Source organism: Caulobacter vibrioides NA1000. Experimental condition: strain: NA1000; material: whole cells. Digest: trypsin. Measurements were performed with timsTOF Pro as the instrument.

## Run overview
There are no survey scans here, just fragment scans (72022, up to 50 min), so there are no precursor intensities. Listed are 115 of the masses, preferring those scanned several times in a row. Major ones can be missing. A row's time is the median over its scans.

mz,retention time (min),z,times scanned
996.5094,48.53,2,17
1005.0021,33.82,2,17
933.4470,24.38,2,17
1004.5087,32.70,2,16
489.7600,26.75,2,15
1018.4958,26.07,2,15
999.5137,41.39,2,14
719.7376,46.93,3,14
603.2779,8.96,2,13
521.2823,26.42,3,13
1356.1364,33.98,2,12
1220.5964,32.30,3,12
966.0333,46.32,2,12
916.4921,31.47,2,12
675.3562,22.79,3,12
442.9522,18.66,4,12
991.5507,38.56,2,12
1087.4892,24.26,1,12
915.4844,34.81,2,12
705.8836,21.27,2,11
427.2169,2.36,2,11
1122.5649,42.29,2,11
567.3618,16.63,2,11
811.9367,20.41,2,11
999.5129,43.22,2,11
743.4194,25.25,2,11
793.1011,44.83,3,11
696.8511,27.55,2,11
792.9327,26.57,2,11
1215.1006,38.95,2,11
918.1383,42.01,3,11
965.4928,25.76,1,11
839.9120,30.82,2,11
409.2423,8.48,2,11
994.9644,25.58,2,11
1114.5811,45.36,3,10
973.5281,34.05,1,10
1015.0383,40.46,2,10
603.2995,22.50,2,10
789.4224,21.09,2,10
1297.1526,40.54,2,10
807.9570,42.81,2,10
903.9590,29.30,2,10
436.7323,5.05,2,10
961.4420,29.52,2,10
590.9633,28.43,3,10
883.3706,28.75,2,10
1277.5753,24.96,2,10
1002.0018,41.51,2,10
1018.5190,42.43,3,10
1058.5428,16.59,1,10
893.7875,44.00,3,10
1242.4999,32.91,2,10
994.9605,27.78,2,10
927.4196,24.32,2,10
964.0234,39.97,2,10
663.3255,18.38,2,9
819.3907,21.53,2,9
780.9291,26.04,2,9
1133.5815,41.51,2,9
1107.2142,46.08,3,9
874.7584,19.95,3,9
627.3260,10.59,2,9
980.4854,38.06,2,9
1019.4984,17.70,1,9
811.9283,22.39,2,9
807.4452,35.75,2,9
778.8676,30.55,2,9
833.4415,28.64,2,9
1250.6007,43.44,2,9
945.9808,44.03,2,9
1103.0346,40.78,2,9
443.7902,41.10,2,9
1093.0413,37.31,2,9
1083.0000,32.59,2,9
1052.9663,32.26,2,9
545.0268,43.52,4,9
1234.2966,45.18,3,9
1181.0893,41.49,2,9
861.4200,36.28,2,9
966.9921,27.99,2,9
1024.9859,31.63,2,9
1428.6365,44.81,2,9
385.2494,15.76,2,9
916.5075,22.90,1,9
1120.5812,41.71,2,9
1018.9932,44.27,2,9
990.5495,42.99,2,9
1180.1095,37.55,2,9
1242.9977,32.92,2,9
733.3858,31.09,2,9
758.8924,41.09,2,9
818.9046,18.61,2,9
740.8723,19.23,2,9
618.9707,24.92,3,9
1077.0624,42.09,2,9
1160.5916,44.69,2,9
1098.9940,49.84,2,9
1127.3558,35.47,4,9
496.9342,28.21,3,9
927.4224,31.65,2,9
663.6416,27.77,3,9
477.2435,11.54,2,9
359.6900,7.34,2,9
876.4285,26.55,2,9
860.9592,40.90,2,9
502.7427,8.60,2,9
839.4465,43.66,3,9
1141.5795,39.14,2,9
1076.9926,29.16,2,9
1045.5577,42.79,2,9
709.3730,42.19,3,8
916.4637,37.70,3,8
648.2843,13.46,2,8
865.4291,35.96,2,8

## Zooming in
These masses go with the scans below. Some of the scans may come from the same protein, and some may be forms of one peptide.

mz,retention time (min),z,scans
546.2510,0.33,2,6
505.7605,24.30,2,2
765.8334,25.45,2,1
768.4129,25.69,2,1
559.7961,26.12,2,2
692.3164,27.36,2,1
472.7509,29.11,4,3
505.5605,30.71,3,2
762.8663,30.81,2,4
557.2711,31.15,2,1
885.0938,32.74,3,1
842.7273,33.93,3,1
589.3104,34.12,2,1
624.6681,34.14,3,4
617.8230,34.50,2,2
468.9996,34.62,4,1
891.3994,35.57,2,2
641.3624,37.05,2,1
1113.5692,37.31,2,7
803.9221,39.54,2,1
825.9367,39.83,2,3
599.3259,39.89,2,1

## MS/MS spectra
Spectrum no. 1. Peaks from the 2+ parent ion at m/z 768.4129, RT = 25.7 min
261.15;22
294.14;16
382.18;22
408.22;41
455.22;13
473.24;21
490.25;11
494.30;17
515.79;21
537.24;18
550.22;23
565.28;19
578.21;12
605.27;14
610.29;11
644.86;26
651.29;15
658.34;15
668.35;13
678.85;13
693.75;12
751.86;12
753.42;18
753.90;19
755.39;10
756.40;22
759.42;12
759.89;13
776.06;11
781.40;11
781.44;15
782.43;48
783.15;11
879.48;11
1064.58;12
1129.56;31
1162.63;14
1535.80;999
Matches:
  SVRPGNGLPPADLDK (90%)
Protein: NeuB-family N-acetylneuraminate synthase (CCNA_02961, A0A0H3CBW2)
Assigned peaks: y4 (490.25), y6 +PA (658.34), y7 +P (755.39), b7 (668.35), b8 +L (781.44), precursor-18^2+ (759.42), precursor-17^2+ (759.89)

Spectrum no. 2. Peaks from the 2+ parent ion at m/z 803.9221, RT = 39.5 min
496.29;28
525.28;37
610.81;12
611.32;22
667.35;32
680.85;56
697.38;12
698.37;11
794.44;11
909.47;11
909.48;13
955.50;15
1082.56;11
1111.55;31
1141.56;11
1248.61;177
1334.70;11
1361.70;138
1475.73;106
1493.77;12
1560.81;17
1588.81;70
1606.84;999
Matches:
  VRPGDLGVDAMHINL (99%)
Protein: Probable glycine dehydrogenase (decarboxylating) subunit 2 (gcvPB, Q9A354)
Assigned peaks: y4 (496.29), y6 +AM (698.37), y10 (1082.56), b5 (525.28), b9 (909.48), b11 +AM (1111.55), b12 +H (1248.61), b13 +I (1361.70), b14 +N (1475.73), precursor (1606.84)

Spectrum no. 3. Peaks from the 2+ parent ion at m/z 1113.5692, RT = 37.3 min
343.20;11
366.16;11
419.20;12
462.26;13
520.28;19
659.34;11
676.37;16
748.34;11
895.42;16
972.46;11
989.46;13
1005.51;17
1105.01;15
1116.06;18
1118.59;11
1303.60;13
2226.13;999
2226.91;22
Matches:
  IQTYTADTITLDVDRPEFK (90%)
Protein: NeuB-family N-acetylneuraminate synthase (CCNA_02961, A0A0H3CBW2)
Assigned peaks: y4 (520.28), y8 (1005.51), y9 +L (1118.59), b3 +IQT (343.20)

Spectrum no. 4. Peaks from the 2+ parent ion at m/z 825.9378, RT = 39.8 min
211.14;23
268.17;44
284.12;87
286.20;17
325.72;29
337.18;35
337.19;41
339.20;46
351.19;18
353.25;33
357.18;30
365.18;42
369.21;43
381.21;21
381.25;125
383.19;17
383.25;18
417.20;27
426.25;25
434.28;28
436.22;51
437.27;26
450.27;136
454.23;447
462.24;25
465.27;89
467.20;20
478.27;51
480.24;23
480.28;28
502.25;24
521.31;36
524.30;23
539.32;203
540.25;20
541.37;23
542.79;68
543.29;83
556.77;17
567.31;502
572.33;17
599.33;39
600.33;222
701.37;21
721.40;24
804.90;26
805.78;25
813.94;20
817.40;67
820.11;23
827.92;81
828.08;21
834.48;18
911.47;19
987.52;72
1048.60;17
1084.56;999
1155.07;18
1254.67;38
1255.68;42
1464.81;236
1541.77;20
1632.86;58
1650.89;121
Matches:
  DAPIGLPGLSEPETVR (99%)
Protein: Probable glycine dehydrogenase (decarboxylating) subunit 2 (gcvPB, Q9A354)
Assigned peaks: y7 (817.40), y9 +GL (987.52), y10 +P (1084.56), y10^2+ (542.79), y11^2+ +L (599.33), y12 +G (1254.67), y14 +PI (1464.81), b3 +DAP (284.12), b5 +IG (454.23), b6 +L (567.31), b8 +PG (721.40), b9 +L (834.48), b5-18 (436.22), a6 (539.32), int PI (211.14), int APIG (339.20), int PIGL (381.25), y10^2+ M+1 (543.29), y12 M+1 (1255.68)

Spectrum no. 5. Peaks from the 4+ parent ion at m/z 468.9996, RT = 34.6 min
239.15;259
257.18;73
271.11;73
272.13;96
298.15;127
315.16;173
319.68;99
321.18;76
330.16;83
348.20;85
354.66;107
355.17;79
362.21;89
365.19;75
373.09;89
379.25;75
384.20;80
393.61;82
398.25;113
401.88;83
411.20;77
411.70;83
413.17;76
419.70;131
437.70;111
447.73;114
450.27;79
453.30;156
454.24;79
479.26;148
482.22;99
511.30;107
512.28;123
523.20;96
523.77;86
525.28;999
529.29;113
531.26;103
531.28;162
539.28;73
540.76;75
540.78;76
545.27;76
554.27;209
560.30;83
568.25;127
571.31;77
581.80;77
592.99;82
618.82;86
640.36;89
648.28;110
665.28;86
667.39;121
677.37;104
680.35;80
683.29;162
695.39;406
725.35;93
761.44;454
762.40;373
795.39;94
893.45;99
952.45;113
Matches:
  VRPGDLGVDAMHIN[Deamidated]LHK (20%)
  VRPGDLGVDAMHINLHK as its M+1 isotope (5%)
The 1 Da shift has two readings: isotope or deamidation.
Protein: Probable glycine dehydrogenase (decarboxylating) subunit 2 (gcvPB, Q9A354), if the peptide is right
Assigned peaks (top candidate): y4 (512.28), y7 +MHI (893.45), b5 (525.28), b6^2+ +L (319.68), b7 +G (695.39), b7^2+ (348.20), y3-18 (379.25), y9-18^2+ (531.26), b2-17 (239.15), b7-18 (677.37), a7 (667.39), int GVD (272.13), int HIN[Deamidated]L (479.26), int PGDLGV (539.28)

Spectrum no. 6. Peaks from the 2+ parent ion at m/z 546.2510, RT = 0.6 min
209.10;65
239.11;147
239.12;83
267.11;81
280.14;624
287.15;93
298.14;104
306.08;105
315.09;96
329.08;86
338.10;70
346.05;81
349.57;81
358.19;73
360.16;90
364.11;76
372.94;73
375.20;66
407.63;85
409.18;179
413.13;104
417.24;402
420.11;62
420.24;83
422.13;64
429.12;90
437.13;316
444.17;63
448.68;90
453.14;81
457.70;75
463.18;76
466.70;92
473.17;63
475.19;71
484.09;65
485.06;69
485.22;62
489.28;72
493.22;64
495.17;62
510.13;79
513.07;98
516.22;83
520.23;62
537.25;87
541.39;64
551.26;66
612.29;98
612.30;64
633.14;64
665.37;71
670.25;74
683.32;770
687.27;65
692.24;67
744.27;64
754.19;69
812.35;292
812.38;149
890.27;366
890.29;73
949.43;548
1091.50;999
Matches:
  AAHEAAGN[Deamidated]GHR (90%)
Protein: Probable glycine dehydrogenase (decarboxylating) subunit 2 (gcvPB, Q9A354)
Assigned peaks: y6 (612.29), y7 +A (683.32), y8 +E (812.35), y9 +H (949.43), b3 +AAH (280.14), b4 +E (409.18), b6 +AA (551.26), y9-17^2+ (466.70), precursor-18^2+ (537.25)

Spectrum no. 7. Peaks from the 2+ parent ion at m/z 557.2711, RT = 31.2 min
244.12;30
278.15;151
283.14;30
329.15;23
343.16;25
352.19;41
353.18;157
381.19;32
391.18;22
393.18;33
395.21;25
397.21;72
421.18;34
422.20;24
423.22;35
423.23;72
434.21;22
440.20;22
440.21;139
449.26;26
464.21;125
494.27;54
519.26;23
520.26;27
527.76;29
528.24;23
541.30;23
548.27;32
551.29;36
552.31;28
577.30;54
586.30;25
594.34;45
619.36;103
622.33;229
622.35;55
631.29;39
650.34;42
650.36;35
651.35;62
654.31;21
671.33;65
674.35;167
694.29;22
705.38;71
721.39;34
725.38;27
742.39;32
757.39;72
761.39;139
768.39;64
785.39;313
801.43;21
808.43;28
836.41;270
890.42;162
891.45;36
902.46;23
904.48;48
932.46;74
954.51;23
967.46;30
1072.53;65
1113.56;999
Matches:
  LTHAAGAYFY (99%)
Protein: Probable glycine dehydrogenase (decarboxylating) subunit 2 (gcvPB, Q9A354)
Assigned peaks: y2 +FY (329.15), b3 +LTH (352.19), b4 +A (423.23), b5 +A (494.27), b6 +G (551.29), b7 +A (622.33), b8 +Y (785.39), b9 +F (932.46), a7 (594.34), a8 (757.39), precursor-18^2+ (548.27)

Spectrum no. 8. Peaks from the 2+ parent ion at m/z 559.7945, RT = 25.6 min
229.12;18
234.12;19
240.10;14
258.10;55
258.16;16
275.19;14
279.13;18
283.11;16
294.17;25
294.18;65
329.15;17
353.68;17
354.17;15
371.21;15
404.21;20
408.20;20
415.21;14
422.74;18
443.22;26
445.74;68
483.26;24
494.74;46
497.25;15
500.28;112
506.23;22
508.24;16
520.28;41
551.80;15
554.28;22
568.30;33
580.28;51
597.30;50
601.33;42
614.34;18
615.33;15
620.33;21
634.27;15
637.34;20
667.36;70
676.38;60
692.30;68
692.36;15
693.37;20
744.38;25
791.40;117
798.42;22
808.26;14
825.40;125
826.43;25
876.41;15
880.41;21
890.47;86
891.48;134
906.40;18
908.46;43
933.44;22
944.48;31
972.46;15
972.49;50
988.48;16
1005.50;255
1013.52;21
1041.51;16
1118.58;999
Matches:
  LDVDRPEFK (99%)
Protein: NeuB-family N-acetylneuraminate synthase (CCNA_02961, A0A0H3CBW2)
Assigned peaks: y2 +FK (294.18), y4 +PE (520.28), y5 +R (676.38), y6 +D (791.40), y7 +V (890.47), y7^2+ (445.74), y8 +D (1005.50), b2 +LD (229.12), b4 +VD (443.22), b7 +RPE (825.40), b8 +F (972.49), y8-17 (988.48), y8-17^2+ (494.74), b7-18^2+ (404.21), a8 (944.48), precursor (1118.58), int VDR (371.21)

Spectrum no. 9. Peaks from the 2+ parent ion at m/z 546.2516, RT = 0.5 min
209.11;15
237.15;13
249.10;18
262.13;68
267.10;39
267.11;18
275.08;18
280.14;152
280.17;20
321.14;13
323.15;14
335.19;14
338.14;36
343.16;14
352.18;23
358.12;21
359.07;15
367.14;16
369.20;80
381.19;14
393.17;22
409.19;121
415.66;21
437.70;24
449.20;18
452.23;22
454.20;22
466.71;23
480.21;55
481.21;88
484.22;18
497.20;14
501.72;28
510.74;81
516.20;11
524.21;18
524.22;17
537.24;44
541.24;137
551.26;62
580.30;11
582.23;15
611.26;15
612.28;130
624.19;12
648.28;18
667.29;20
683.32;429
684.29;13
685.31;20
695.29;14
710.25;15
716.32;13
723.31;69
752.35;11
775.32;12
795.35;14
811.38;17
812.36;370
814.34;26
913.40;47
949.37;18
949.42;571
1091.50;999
The same precursor as scan 6 and at about the same time. The peaks in common include that scan's b3, b4, b6, y6, y7, y8 and y9.
Matches:
  AAHEAAGN[Deamidated]GHR (99%)
Protein: Probable glycine dehydrogenase (decarboxylating) subunit 2 (gcvPB, Q9A354)
Assigned peaks: y3 +GHR (369.20), y4 +N[Deamidated] (484.22), y5 +G (541.24), y6 +A (612.28), y7 +A (683.32), y8 +E (812.36), y9 +H (949.42), y10^2+ +A (510.74), b3 +AAH (280.14), b4 +E (409.19), b5 +A (480.21), b6 +A (551.26), b8 +GN[Deamidated] (723.31), y3-17 (352.18), y5-17 (524.22), y8-17 (795.35), y9-17^2+ (466.71), y10-18^2+ (501.72), b3-18 (262.13), a4 (381.19), a5 (452.23), precursor-18^2+ (537.24), precursor (1091.50), int HE-18 (249.10), int HE (267.11)

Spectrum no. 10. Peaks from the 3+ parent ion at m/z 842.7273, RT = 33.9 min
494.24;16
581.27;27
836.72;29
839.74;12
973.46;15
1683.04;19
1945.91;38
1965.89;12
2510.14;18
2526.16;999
Matches:
  IGADHSPYVIC[Carbamidomethyl]ELSGNHN[Deamidated]GSLER (40%)
  IGADHSPYVIC[Carbamidomethyl]ELSGN[Deamidated]HNGSLER (5%)
These differ only in where the modification sits.
Protein: NeuB-family N-acetylneuraminate synthase (CCNA_02961, A0A0H3CBW2), if the peptide is right
Assigned peaks (top candidate): y17 (1945.91), y17^2+ (973.46), b5 (494.24), b6 +S (581.27), b18 (1965.89), precursor-18^3+ (836.72), precursor (2526.16)

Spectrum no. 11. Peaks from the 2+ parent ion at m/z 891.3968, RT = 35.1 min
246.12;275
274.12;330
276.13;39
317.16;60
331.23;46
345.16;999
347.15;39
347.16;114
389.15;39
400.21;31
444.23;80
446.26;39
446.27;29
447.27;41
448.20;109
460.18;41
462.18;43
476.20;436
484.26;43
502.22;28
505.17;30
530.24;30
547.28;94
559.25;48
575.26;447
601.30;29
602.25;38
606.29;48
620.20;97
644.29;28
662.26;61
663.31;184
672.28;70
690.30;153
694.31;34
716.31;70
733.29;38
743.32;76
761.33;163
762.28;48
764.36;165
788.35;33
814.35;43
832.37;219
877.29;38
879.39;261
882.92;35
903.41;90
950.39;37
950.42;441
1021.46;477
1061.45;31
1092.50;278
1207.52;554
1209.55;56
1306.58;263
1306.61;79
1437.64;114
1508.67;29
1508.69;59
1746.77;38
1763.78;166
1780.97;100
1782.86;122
Matches:
  C[Carbamidomethyl]LAMVDAAADTGC[Carbamidomethyl]DAIK (99%)
Protein: NeuB-family N-acetylneuraminate synthase (CCNA_02961, A0A0H3CBW2)
Assigned peaks: y3 +AIK (331.23), y4 +D (446.26), y5 +C[Carbamidomethyl] (606.29), y6 +G (663.31), y7 +T (764.36), y8 +D (879.39), y9 +A (950.42), y10 +A (1021.46), y11 +A (1092.50), y12 +D (1207.52), y13 +V (1306.61), y14 +M (1437.64), y15 +A (1508.67), b2 +C[Carbamidomethyl]L (274.12), b3 +A (345.16), b4 +M (476.20), b5 +V (575.26), b6 +D (690.30), b7 +A (761.33), b8 +A (832.37), b9 +A (903.41), b6-18 (672.28), b7-18 (743.32), b8-18 (814.35), a2 (246.12), a3 (317.16), a4 (448.20), int C[Carbamidomethyl]DAI (460.18)

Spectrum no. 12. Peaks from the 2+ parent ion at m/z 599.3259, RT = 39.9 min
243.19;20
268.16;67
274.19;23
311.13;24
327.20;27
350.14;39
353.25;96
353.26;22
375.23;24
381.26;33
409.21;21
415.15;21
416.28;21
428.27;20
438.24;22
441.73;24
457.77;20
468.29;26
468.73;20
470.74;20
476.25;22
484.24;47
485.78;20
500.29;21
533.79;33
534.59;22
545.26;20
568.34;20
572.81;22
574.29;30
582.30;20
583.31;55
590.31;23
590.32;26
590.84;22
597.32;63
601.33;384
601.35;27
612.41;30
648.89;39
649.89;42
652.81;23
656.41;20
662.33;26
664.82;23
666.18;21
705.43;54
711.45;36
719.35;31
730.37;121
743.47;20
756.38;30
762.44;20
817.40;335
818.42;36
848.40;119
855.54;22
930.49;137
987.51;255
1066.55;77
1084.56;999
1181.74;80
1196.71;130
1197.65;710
Relative to scan 4, the neutral mass is about 453.22 Da lighter. The peaks in common include scan 4's y7, y9 and y10. Moved by the same mass: scan 4's b9 to 381.26 (b4 here).
Matches:
  LPGLSEPETVR (99%)
Protein: Probable glycine dehydrogenase (decarboxylating) subunit 2 (gcvPB, Q9A354)
Assigned peaks: y2 +VR (274.19), y3 +T (375.23), y5 +PE (601.33), y6 +E (730.37), y7 +S (817.40), y7^2+ (409.21), y8 +L (930.49), y9 +G (987.51), y10 +P (1084.56), b3 +LPG (268.16), b4 +L (381.26), b5 +S (468.29), b6 +E (597.32), y5-18 (583.31), y10-18 (1066.55), precursor-18^2+ (590.32), precursor (1197.65), int PGLSE (484.24)

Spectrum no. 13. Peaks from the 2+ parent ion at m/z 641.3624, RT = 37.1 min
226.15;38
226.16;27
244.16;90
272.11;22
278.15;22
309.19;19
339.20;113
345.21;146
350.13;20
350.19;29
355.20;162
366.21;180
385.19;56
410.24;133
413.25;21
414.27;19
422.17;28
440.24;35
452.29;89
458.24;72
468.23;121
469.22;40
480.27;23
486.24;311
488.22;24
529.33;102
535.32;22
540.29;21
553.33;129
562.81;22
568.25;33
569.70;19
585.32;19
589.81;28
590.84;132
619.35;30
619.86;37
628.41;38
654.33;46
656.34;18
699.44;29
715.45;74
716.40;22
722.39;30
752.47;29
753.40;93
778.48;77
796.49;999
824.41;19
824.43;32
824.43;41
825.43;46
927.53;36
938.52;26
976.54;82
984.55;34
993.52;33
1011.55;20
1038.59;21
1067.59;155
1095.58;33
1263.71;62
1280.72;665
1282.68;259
Matches:
  TLT[Dehydrated]GMPAVALTPK (85%)
Protein: Probable glycine dehydrogenase (decarboxylating) subunit 2 (gcvPB, Q9A354)
Assigned peaks: y2 +PK (244.16), y3 +T (345.21), y5 +AL (529.33), y6 +V (628.41), y7 +A (699.44), y8 +P (796.49), y9 +M (927.53), y10 +G (984.55), y11 +T[Dehydrated] (1067.59), y12^2+ +L (590.84), b4 (355.20), b5 +M (486.24), b7 +PA (654.33), b8 +V (753.40), b9 +A (824.43), y8-18 (778.48), b5-18 (468.23), a5 (458.24), int PAVA (339.20), int LT[Dehydrated]GM (385.19), int PAVAL (452.29), int PAVALT (553.33)

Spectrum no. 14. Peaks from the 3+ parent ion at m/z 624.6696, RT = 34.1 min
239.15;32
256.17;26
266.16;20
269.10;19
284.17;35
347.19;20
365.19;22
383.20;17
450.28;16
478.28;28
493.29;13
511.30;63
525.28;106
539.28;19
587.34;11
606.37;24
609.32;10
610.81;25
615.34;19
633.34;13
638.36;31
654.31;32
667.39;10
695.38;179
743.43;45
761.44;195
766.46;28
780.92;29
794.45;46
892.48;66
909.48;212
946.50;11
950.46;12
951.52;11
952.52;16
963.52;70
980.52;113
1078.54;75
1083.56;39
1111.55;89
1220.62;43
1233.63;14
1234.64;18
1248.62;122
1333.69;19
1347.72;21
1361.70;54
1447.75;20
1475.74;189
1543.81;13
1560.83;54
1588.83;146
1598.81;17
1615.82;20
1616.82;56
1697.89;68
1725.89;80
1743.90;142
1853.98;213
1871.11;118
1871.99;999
Against scan 2, this peptide measures about 265.16 Da heavier. The peaks in common include scan 2's b5, b9, b11, b12, b13 and b14. Shifted by that mass: scan 2's y4 to 761.44 (y6 here), y6 to 963.52 (y8 here), y10 to 1347.72 (y12 here).
Matches:
  VRPGDLGVDAMHINLHK (99%)
Protein: Probable glycine dehydrogenase (decarboxylating) subunit 2 (gcvPB, Q9A354)
Assigned peaks: y2 +HK (284.17), y4 +NL (511.30), y6 +HI (761.44), y7 +M (892.48), y8 +A (963.52), y9 +D (1078.54), y11 +GV (1234.64), y12 +L (1347.72), y15 +PGD (1616.82), b2 +VR (256.17), b5 +PGD (525.28), b6 +L (638.36), b7 +G (695.38), b8 +V (794.45), b9 +D (909.48), b10 +A (980.52), b11 +M (1111.55), b12 +H (1248.62), b13 +I (1361.70), b14 +N (1475.74), b15 +L (1588.83), b16 +H (1725.89), y2-18 (266.16), y4-18 (493.29), y15-18 (1598.81), b2-17 (239.15), a7 (667.39), a8 (766.46), a10 (952.52), a11 (1083.56), a12 (1220.62), a14 (1447.75), a15 (1560.83), a16 (1697.89), precursor (1871.99), int MH (269.10), int HIN (365.19), int HINL (478.28)

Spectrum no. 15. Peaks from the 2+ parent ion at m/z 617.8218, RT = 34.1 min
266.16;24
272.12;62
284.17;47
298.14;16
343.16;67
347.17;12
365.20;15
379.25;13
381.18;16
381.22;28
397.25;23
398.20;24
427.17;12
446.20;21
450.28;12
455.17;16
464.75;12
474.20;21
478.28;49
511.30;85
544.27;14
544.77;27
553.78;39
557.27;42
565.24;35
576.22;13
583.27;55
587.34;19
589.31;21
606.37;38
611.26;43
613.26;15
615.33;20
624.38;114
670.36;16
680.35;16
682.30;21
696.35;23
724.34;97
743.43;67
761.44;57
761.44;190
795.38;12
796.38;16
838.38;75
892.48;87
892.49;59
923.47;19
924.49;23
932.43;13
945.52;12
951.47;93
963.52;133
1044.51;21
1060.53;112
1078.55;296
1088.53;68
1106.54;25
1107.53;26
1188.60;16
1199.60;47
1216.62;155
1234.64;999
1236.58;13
Relative to scan 14, this peptide measures about 637.36 Da lighter. Recurring here: scan 14's y2, y4, y6, y7, y8 and y9. Moved by the same mass: scan 14's b9 to 272.12 (b3 here), b10 to 343.16 (b4 here), b11 to 474.20 (b5 here), b12 to 611.26 (b6 here), b13 to 724.34 (b7 here).
Matches:
  GVDAMHINLHK (99%)
Protein: Probable glycine dehydrogenase (decarboxylating) subunit 2 (gcvPB, Q9A354)
Assigned peaks: y2 +HK (284.17), y3 +L (397.25), y4 +N (511.30), y5 +I (624.38), y6 +H (761.44), y6^2+ (381.22), y7 +M (892.48), y8 +A (963.52), y9 +D (1078.55), y10^2+ +V (589.31), b3 +GVD (272.12), b4 +A (343.16), b5 +M (474.20), b6 +H (611.26), b7 +I (724.34), b8 +N (838.38), b9 +L (951.47), b10 +H (1088.53), b10^2+ (544.77), y9-18 (1060.53), a5 (446.20), a6 (583.27), a7 (696.35), precursor (1234.64), int HIN (365.20), int DAMH (455.17), int HINL (478.28)

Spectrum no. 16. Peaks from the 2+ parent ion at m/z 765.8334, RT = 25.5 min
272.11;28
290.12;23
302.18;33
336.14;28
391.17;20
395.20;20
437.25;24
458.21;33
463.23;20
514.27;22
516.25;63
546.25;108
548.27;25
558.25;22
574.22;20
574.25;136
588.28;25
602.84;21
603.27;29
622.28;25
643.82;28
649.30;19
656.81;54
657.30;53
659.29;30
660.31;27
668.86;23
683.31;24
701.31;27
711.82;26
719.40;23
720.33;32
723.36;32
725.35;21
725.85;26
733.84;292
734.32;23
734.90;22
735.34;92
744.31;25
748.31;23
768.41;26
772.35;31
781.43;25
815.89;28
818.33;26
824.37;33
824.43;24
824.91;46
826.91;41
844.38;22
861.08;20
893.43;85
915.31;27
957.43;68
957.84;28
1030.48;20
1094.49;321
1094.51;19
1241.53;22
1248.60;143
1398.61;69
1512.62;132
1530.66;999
Matches:
  MSAFHGQM[Oxidation]GMYVR (55%)
  MSAFHGQMGM[Oxidation]YVR (45%)
These differ only in where the modification sits.
Protein: Probable glycine dehydrogenase (decarboxylating) subunit 2 (gcvPB, Q9A354)
Assigned peaks (top candidate): y3 +YVR (437.25), y6 +M[Oxidation]GM (772.35), y8 +GQ (957.43), y9 +H (1094.49), b3 +MSA (290.12), b5 +FH (574.25), y8-64 (893.43), y11-64 (1248.60), b3-18 (272.11), a5 (546.25), precursor-64^2+ (733.84), precursor (1530.66)

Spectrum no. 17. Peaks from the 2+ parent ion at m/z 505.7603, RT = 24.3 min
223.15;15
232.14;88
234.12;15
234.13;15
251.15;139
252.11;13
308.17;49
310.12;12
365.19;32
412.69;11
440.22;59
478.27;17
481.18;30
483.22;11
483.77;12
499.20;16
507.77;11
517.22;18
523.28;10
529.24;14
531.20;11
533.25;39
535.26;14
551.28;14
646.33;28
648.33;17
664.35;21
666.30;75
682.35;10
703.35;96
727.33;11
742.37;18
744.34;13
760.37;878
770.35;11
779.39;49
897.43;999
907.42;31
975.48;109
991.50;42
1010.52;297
Matches:
  IHGGLWDGR (99%)
Protein: NeuB-family N-acetylneuraminate synthase (CCNA_02961, A0A0H3CBW2)
Assigned peaks: y2 +GR (232.14), y4 +WD (533.25), y5 +L (646.33), y6 +G (703.35), y7 +G (760.37), y8 +H (897.43), b2 +IH (251.15), b3 +G (308.17), b4 +G (365.19), b5 +L (478.27), b6 +W (664.35), b7 +D (779.39), y7-18 (742.37), y8-18^2+ (440.22), a2 (223.15), precursor (1010.52), int HGG (252.11)

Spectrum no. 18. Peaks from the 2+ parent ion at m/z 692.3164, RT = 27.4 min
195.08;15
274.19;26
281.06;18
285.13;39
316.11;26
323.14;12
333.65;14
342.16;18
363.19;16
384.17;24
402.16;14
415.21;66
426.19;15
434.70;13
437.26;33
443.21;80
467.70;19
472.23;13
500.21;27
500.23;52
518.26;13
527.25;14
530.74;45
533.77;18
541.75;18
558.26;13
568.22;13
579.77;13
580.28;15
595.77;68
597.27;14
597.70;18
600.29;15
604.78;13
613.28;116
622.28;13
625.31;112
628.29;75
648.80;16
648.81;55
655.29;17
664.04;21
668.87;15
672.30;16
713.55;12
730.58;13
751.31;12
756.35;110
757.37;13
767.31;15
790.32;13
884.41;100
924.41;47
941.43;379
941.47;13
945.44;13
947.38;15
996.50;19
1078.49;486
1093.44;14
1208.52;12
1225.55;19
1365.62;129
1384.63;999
Matches:
  SAFHGQMGMYVR (99%)
Protein: Probable glycine dehydrogenase (decarboxylating) subunit 2 (gcvPB, Q9A354)
Assigned peaks: y2 +VR (274.19), y3 +Y (437.26), y5 +GM (625.31), y6 +M (756.35), y7 +Q (884.41), y8 +G (941.43), y9 +H (1078.49), y10 +F (1225.55), y10^2+ (613.28), y11^2+ +A (648.80), b4 (443.21), b5 +G (500.23), b6 +Q (628.29), b9 +MGM (947.38), y8-17 (924.41), y10-17 (1208.52), b10-17 (1093.44), a4 (415.21), a5 (472.23), a6 (600.29), int FH (285.13), int FHG (342.16)

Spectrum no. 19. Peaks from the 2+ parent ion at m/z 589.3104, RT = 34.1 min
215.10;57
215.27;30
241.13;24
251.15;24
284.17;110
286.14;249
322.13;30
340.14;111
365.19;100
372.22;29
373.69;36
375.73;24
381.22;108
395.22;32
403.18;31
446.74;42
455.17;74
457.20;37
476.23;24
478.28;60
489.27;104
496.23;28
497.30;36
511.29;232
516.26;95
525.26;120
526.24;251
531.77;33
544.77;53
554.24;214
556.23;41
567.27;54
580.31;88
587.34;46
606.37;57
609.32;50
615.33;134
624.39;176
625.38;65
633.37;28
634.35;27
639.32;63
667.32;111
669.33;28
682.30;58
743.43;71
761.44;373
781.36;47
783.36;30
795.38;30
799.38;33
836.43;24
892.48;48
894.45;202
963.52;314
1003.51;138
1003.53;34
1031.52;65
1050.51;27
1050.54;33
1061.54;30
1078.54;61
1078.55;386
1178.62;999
Against scan 15, this peptide measures about 57.02 Da lighter. Recurring here: scan 15's y2, y4, y5, y6, y6^2+, y7, y8 and y9. Shifted by that mass: scan 15's b3 to 215.10 (b2 here), b4 to 286.14 (b3 here), b6 to 554.24 (b5 here), b7 to 667.32 (b6 here), b8 to 781.36 (b7 here).
Matches:
  VDAMHINLHK (99%)
Protein: Probable glycine dehydrogenase (decarboxylating) subunit 2 (gcvPB, Q9A354)
Assigned peaks: y2 +HK (284.17), y4 +NL (511.29), y5 +I (624.39), y6 +H (761.44), y6^2+ (381.22), y7 +M (892.48), y7^2+ (446.74), y8 +A (963.52), y9 +D (1078.55), b2 +VD (215.10), b3 +A (286.14), b5 +MH (554.24), b6 +I (667.32), b7 +N (781.36), b8 +L (894.45), b9 +H (1031.52), b9^2+ (516.26), y9-17 (1061.54), a5 (526.24), a9 (1003.51), precursor-18^2+ (580.31), int HI (251.15), int AMH (340.14), int HIN (365.19), int DAMH (455.17), int HINL (478.28)

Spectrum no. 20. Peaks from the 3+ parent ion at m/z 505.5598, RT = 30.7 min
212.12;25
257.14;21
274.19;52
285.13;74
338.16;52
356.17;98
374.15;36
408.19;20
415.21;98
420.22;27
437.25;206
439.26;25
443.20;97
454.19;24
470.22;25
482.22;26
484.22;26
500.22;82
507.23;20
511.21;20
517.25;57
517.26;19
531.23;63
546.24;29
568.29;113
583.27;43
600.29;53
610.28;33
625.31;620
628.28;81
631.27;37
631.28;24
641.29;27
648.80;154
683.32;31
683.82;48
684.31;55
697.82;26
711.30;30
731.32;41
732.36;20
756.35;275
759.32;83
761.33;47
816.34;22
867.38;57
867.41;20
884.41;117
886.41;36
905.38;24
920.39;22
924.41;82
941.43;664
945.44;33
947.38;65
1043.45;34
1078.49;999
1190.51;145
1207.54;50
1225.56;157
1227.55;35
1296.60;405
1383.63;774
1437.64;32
Against scan 18, the neutral mass is about 131.04 Da heavier. The peaks in common include that scan's y3, y5, y6, y7, y8, y9, y10 and y11^2+. Shifted by that mass: that scan's b5 to 631.27 (b6 here), b6 to 759.32 (b7 here).
Matches:
  MSAFHGQMGMYVR (99%)
Protein: Probable glycine dehydrogenase (decarboxylating) subunit 2 (gcvPB, Q9A354)
Assigned peaks: y2 +VR (274.19), y3 +Y (437.25), y4 +M (568.29), y5 +G (625.31), y6 +M (756.35), y7 +Q (884.41), y8 +G (941.43), y9 +H (1078.49), y10 +F (1225.56), y11 +A (1296.60), y11^2+ (648.80), y12 +S (1383.63), b6 (631.27), b7 +Q (759.32), b9 +MG (947.38), y3-17 (420.22), y7-17 (867.38), y8-17 (924.41), y9-17^2+ (531.23), y12-18^2+ (683.32), int FH-28 (257.14), int FH (285.13), int AFH (356.17), int GQMG (374.15), int SAFH (443.20), int FHGQ (470.22), y12-18^2+ M+1 (683.82)

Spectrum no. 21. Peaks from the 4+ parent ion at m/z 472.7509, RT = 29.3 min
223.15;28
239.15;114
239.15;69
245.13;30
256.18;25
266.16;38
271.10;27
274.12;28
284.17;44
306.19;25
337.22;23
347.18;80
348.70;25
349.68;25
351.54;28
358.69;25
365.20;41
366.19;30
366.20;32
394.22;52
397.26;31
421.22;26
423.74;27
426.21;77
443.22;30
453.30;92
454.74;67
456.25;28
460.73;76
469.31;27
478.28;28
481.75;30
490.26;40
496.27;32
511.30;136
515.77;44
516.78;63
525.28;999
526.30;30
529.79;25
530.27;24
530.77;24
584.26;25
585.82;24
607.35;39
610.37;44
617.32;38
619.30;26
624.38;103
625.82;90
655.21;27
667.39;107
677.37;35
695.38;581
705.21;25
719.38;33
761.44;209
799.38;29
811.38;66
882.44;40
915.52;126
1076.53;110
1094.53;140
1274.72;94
Compared with scan 14, the neutral mass is about 15.99 Da heavier. Recurring here: that scan's b2, b5, b7, y2, y4 and y6. Moved by the same mass: scan 14's y9 to 1094.53.
Matches:
  VRPGDLGVDAM[Oxidation]HINLHK (99%)
Protein: Probable glycine dehydrogenase (decarboxylating) subunit 2 (gcvPB, Q9A354)
Assigned peaks: y2 +HK (284.17), y3 +L (397.26), y4 +N (511.30), y5 +I (624.38), y6 +H (761.44), y7^2+ +M[Oxidation] (454.74), y8^2+ +A (490.26), y9 +D (1094.53), y11^2+ +GV (625.82), b2 +VR (256.18), b5 +PGD (525.28), b7 +LG (695.38), y5-17 (607.35), y8-64 (915.52), y9-18 (1076.53), y11-17^2+ (617.32), b2-17 (239.15), b7-18 (677.37), b10-18^2+ (481.75), a7 (667.39), int RPGD (426.21), int HINL (478.28)

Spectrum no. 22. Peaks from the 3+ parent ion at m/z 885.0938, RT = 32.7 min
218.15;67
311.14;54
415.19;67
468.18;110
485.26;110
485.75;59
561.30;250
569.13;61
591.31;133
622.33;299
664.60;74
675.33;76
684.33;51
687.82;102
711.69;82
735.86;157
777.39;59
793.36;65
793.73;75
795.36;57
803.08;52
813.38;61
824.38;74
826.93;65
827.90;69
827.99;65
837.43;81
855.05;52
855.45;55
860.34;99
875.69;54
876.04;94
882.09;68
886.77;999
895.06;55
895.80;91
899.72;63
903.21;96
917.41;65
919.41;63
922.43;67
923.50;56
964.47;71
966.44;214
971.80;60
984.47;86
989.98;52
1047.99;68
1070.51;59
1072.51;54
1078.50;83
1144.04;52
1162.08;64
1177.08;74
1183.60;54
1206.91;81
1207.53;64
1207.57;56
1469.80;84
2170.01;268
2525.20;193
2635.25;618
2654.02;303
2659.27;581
Matches:
  KIGADHSPYVIC[Carbamidomethyl]ELSGNHNGSLER (90%)
Protein: NeuB-family N-acetylneuraminate synthase (CCNA_02961, A0A0H3CBW2)
Assigned peaks: y5 (561.30), y6 +N (675.33), y10 (1070.51), y11 +L (1183.60), y14^2+ +IC[Carbamidomethyl]E (793.36), y23 (2525.20), b5 (485.26), b6 +H (622.33), b11^2+ (591.31), b13^2+ +C[Carbamidomethyl]E (735.86), b18^2+ (989.98), y7-17 (795.36), y9-17 (966.44), y17-17^2+ (964.47), b15-18^2+ (826.93)

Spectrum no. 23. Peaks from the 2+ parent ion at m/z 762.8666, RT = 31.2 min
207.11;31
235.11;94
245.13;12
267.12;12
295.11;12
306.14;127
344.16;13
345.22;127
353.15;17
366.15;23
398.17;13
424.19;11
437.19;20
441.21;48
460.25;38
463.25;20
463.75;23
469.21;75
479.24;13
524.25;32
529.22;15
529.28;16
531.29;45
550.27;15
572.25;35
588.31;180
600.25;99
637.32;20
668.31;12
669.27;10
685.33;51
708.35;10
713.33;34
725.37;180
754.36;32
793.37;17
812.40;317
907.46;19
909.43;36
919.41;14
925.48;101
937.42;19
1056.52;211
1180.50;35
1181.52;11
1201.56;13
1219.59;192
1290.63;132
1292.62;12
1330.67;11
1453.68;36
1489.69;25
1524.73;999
Matches:
  AYAYMLSHGADGLR (99%)
Protein: Probable glycine dehydrogenase (decarboxylating) subunit 2 (gcvPB, Q9A354)
Assigned peaks: y3 +GLR (345.22), y4 +D (460.25), y5 +A (531.29), y6 +G (588.31), y7 +H (725.37), y8 +S (812.40), y9 +L (925.48), y9^2+ (463.25), y10 +M (1056.52), y11 +Y (1219.59), y12 +A (1290.63), y13 +Y (1453.68), b2 +AY (235.11), b3 +A (306.14), b4 +Y (469.21), b5 +M (600.25), b6 +L (713.33), b8 +SH (937.42), b11 +GAD (1180.50), y7-17 (708.35), y9-18 (907.46), y11-18 (1201.56), b8-18 (919.41), a2 (207.11), a4 (441.21), a5 (572.25), a6 (685.33), precursor (1524.73), int ML (245.13), int AYM (366.15), int YAY (398.17), y9^2+ M+1 (463.75)

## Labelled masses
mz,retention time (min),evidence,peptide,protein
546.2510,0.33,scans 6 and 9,AAHEAAGN[Deamidated]GHR,gcvPB
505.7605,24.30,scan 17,IHGGLWDGR,NeuB-family N-acetylneuraminate synthase (A0A0H3CBW2)
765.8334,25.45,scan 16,MSAFHGQM[Oxidation]GMYVR (site uncertain),gcvPB
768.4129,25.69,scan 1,SVRPGNGLPPADLDK,NeuB-family N-acetylneuraminate synthase (A0A0H3CBW2)
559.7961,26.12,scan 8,LDVDRPEFK,NeuB-family N-acetylneuraminate synthase (A0A0H3CBW2)
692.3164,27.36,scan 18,SAFHGQMGMYVR,gcvPB
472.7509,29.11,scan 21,VRPGDLGVDAM[Oxidation]HINLHK,gcvPB
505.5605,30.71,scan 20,MSAFHGQMGMYVR,gcvPB
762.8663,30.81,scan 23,AYAYMLSHGADGLR,gcvPB
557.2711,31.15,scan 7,LTHAAGAYFY,gcvPB
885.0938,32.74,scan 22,KIGADHSPYVIC[Carbamidomethyl]ELSGNHNGSLER,NeuB-family N-acetylneuraminate synthase (A0A0H3CBW2)
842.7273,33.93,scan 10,IGADHSPYVIC[Carbamidomethyl]ELSGNHN[Deamidated]GSLER (only a guess),"NeuB-family N-acetylneuraminate synthase (A0A0H3CBW2), if the peptide is right"
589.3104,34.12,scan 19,VDAMHINLHK,gcvPB
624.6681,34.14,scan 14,VRPGDLGVDAMHINLHK,gcvPB
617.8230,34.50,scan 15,GVDAMHINLHK,gcvPB
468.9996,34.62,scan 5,VRPGDLGVDAMHIN[Deamidated]LHK (only a guess),"gcvPB, if the peptide is right"
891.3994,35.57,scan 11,C[Carbamidomethyl]LAMVDAAADTGC[Carbamidomethyl]DAIK,NeuB-family N-acetylneuraminate synthase (A0A0H3CBW2)
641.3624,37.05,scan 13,TLT[Dehydrated]GMPAVALTPK,gcvPB
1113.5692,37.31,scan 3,IQTYTADTITLDVDRPEFK,NeuB-family N-acetylneuraminate synthase (A0A0H3CBW2)
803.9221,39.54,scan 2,VRPGDLGVDAMHINL,gcvPB
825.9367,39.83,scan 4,DAPIGLPGLSEPETVR,gcvPB
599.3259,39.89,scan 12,LPGLSEPETVR,gcvPB

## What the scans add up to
- Scans 1, 3, 8, 11, 17 and 22: 6 peptides of NeuB-family N-acetylneuraminate synthase (CCNA_02961, A0A0H3CBW2). These scans cover residues 18-86 and 320-334 of its 356 residues. Scan 10 may belong here too.
- Scans 2, 4, 6, 7, 9, 12, 13, 14, 15, 16, 18, 19, 20, 21 and 23: 12 peptides of Probable glycine dehydrogenase (decarboxylating) subunit 2 (gcvPB, Q9A354). These scans cover residues 66-81, 149-161, 176-186, 258-267, 280-296 and 352-378 of its 524 residues. Scan 5 may belong here too.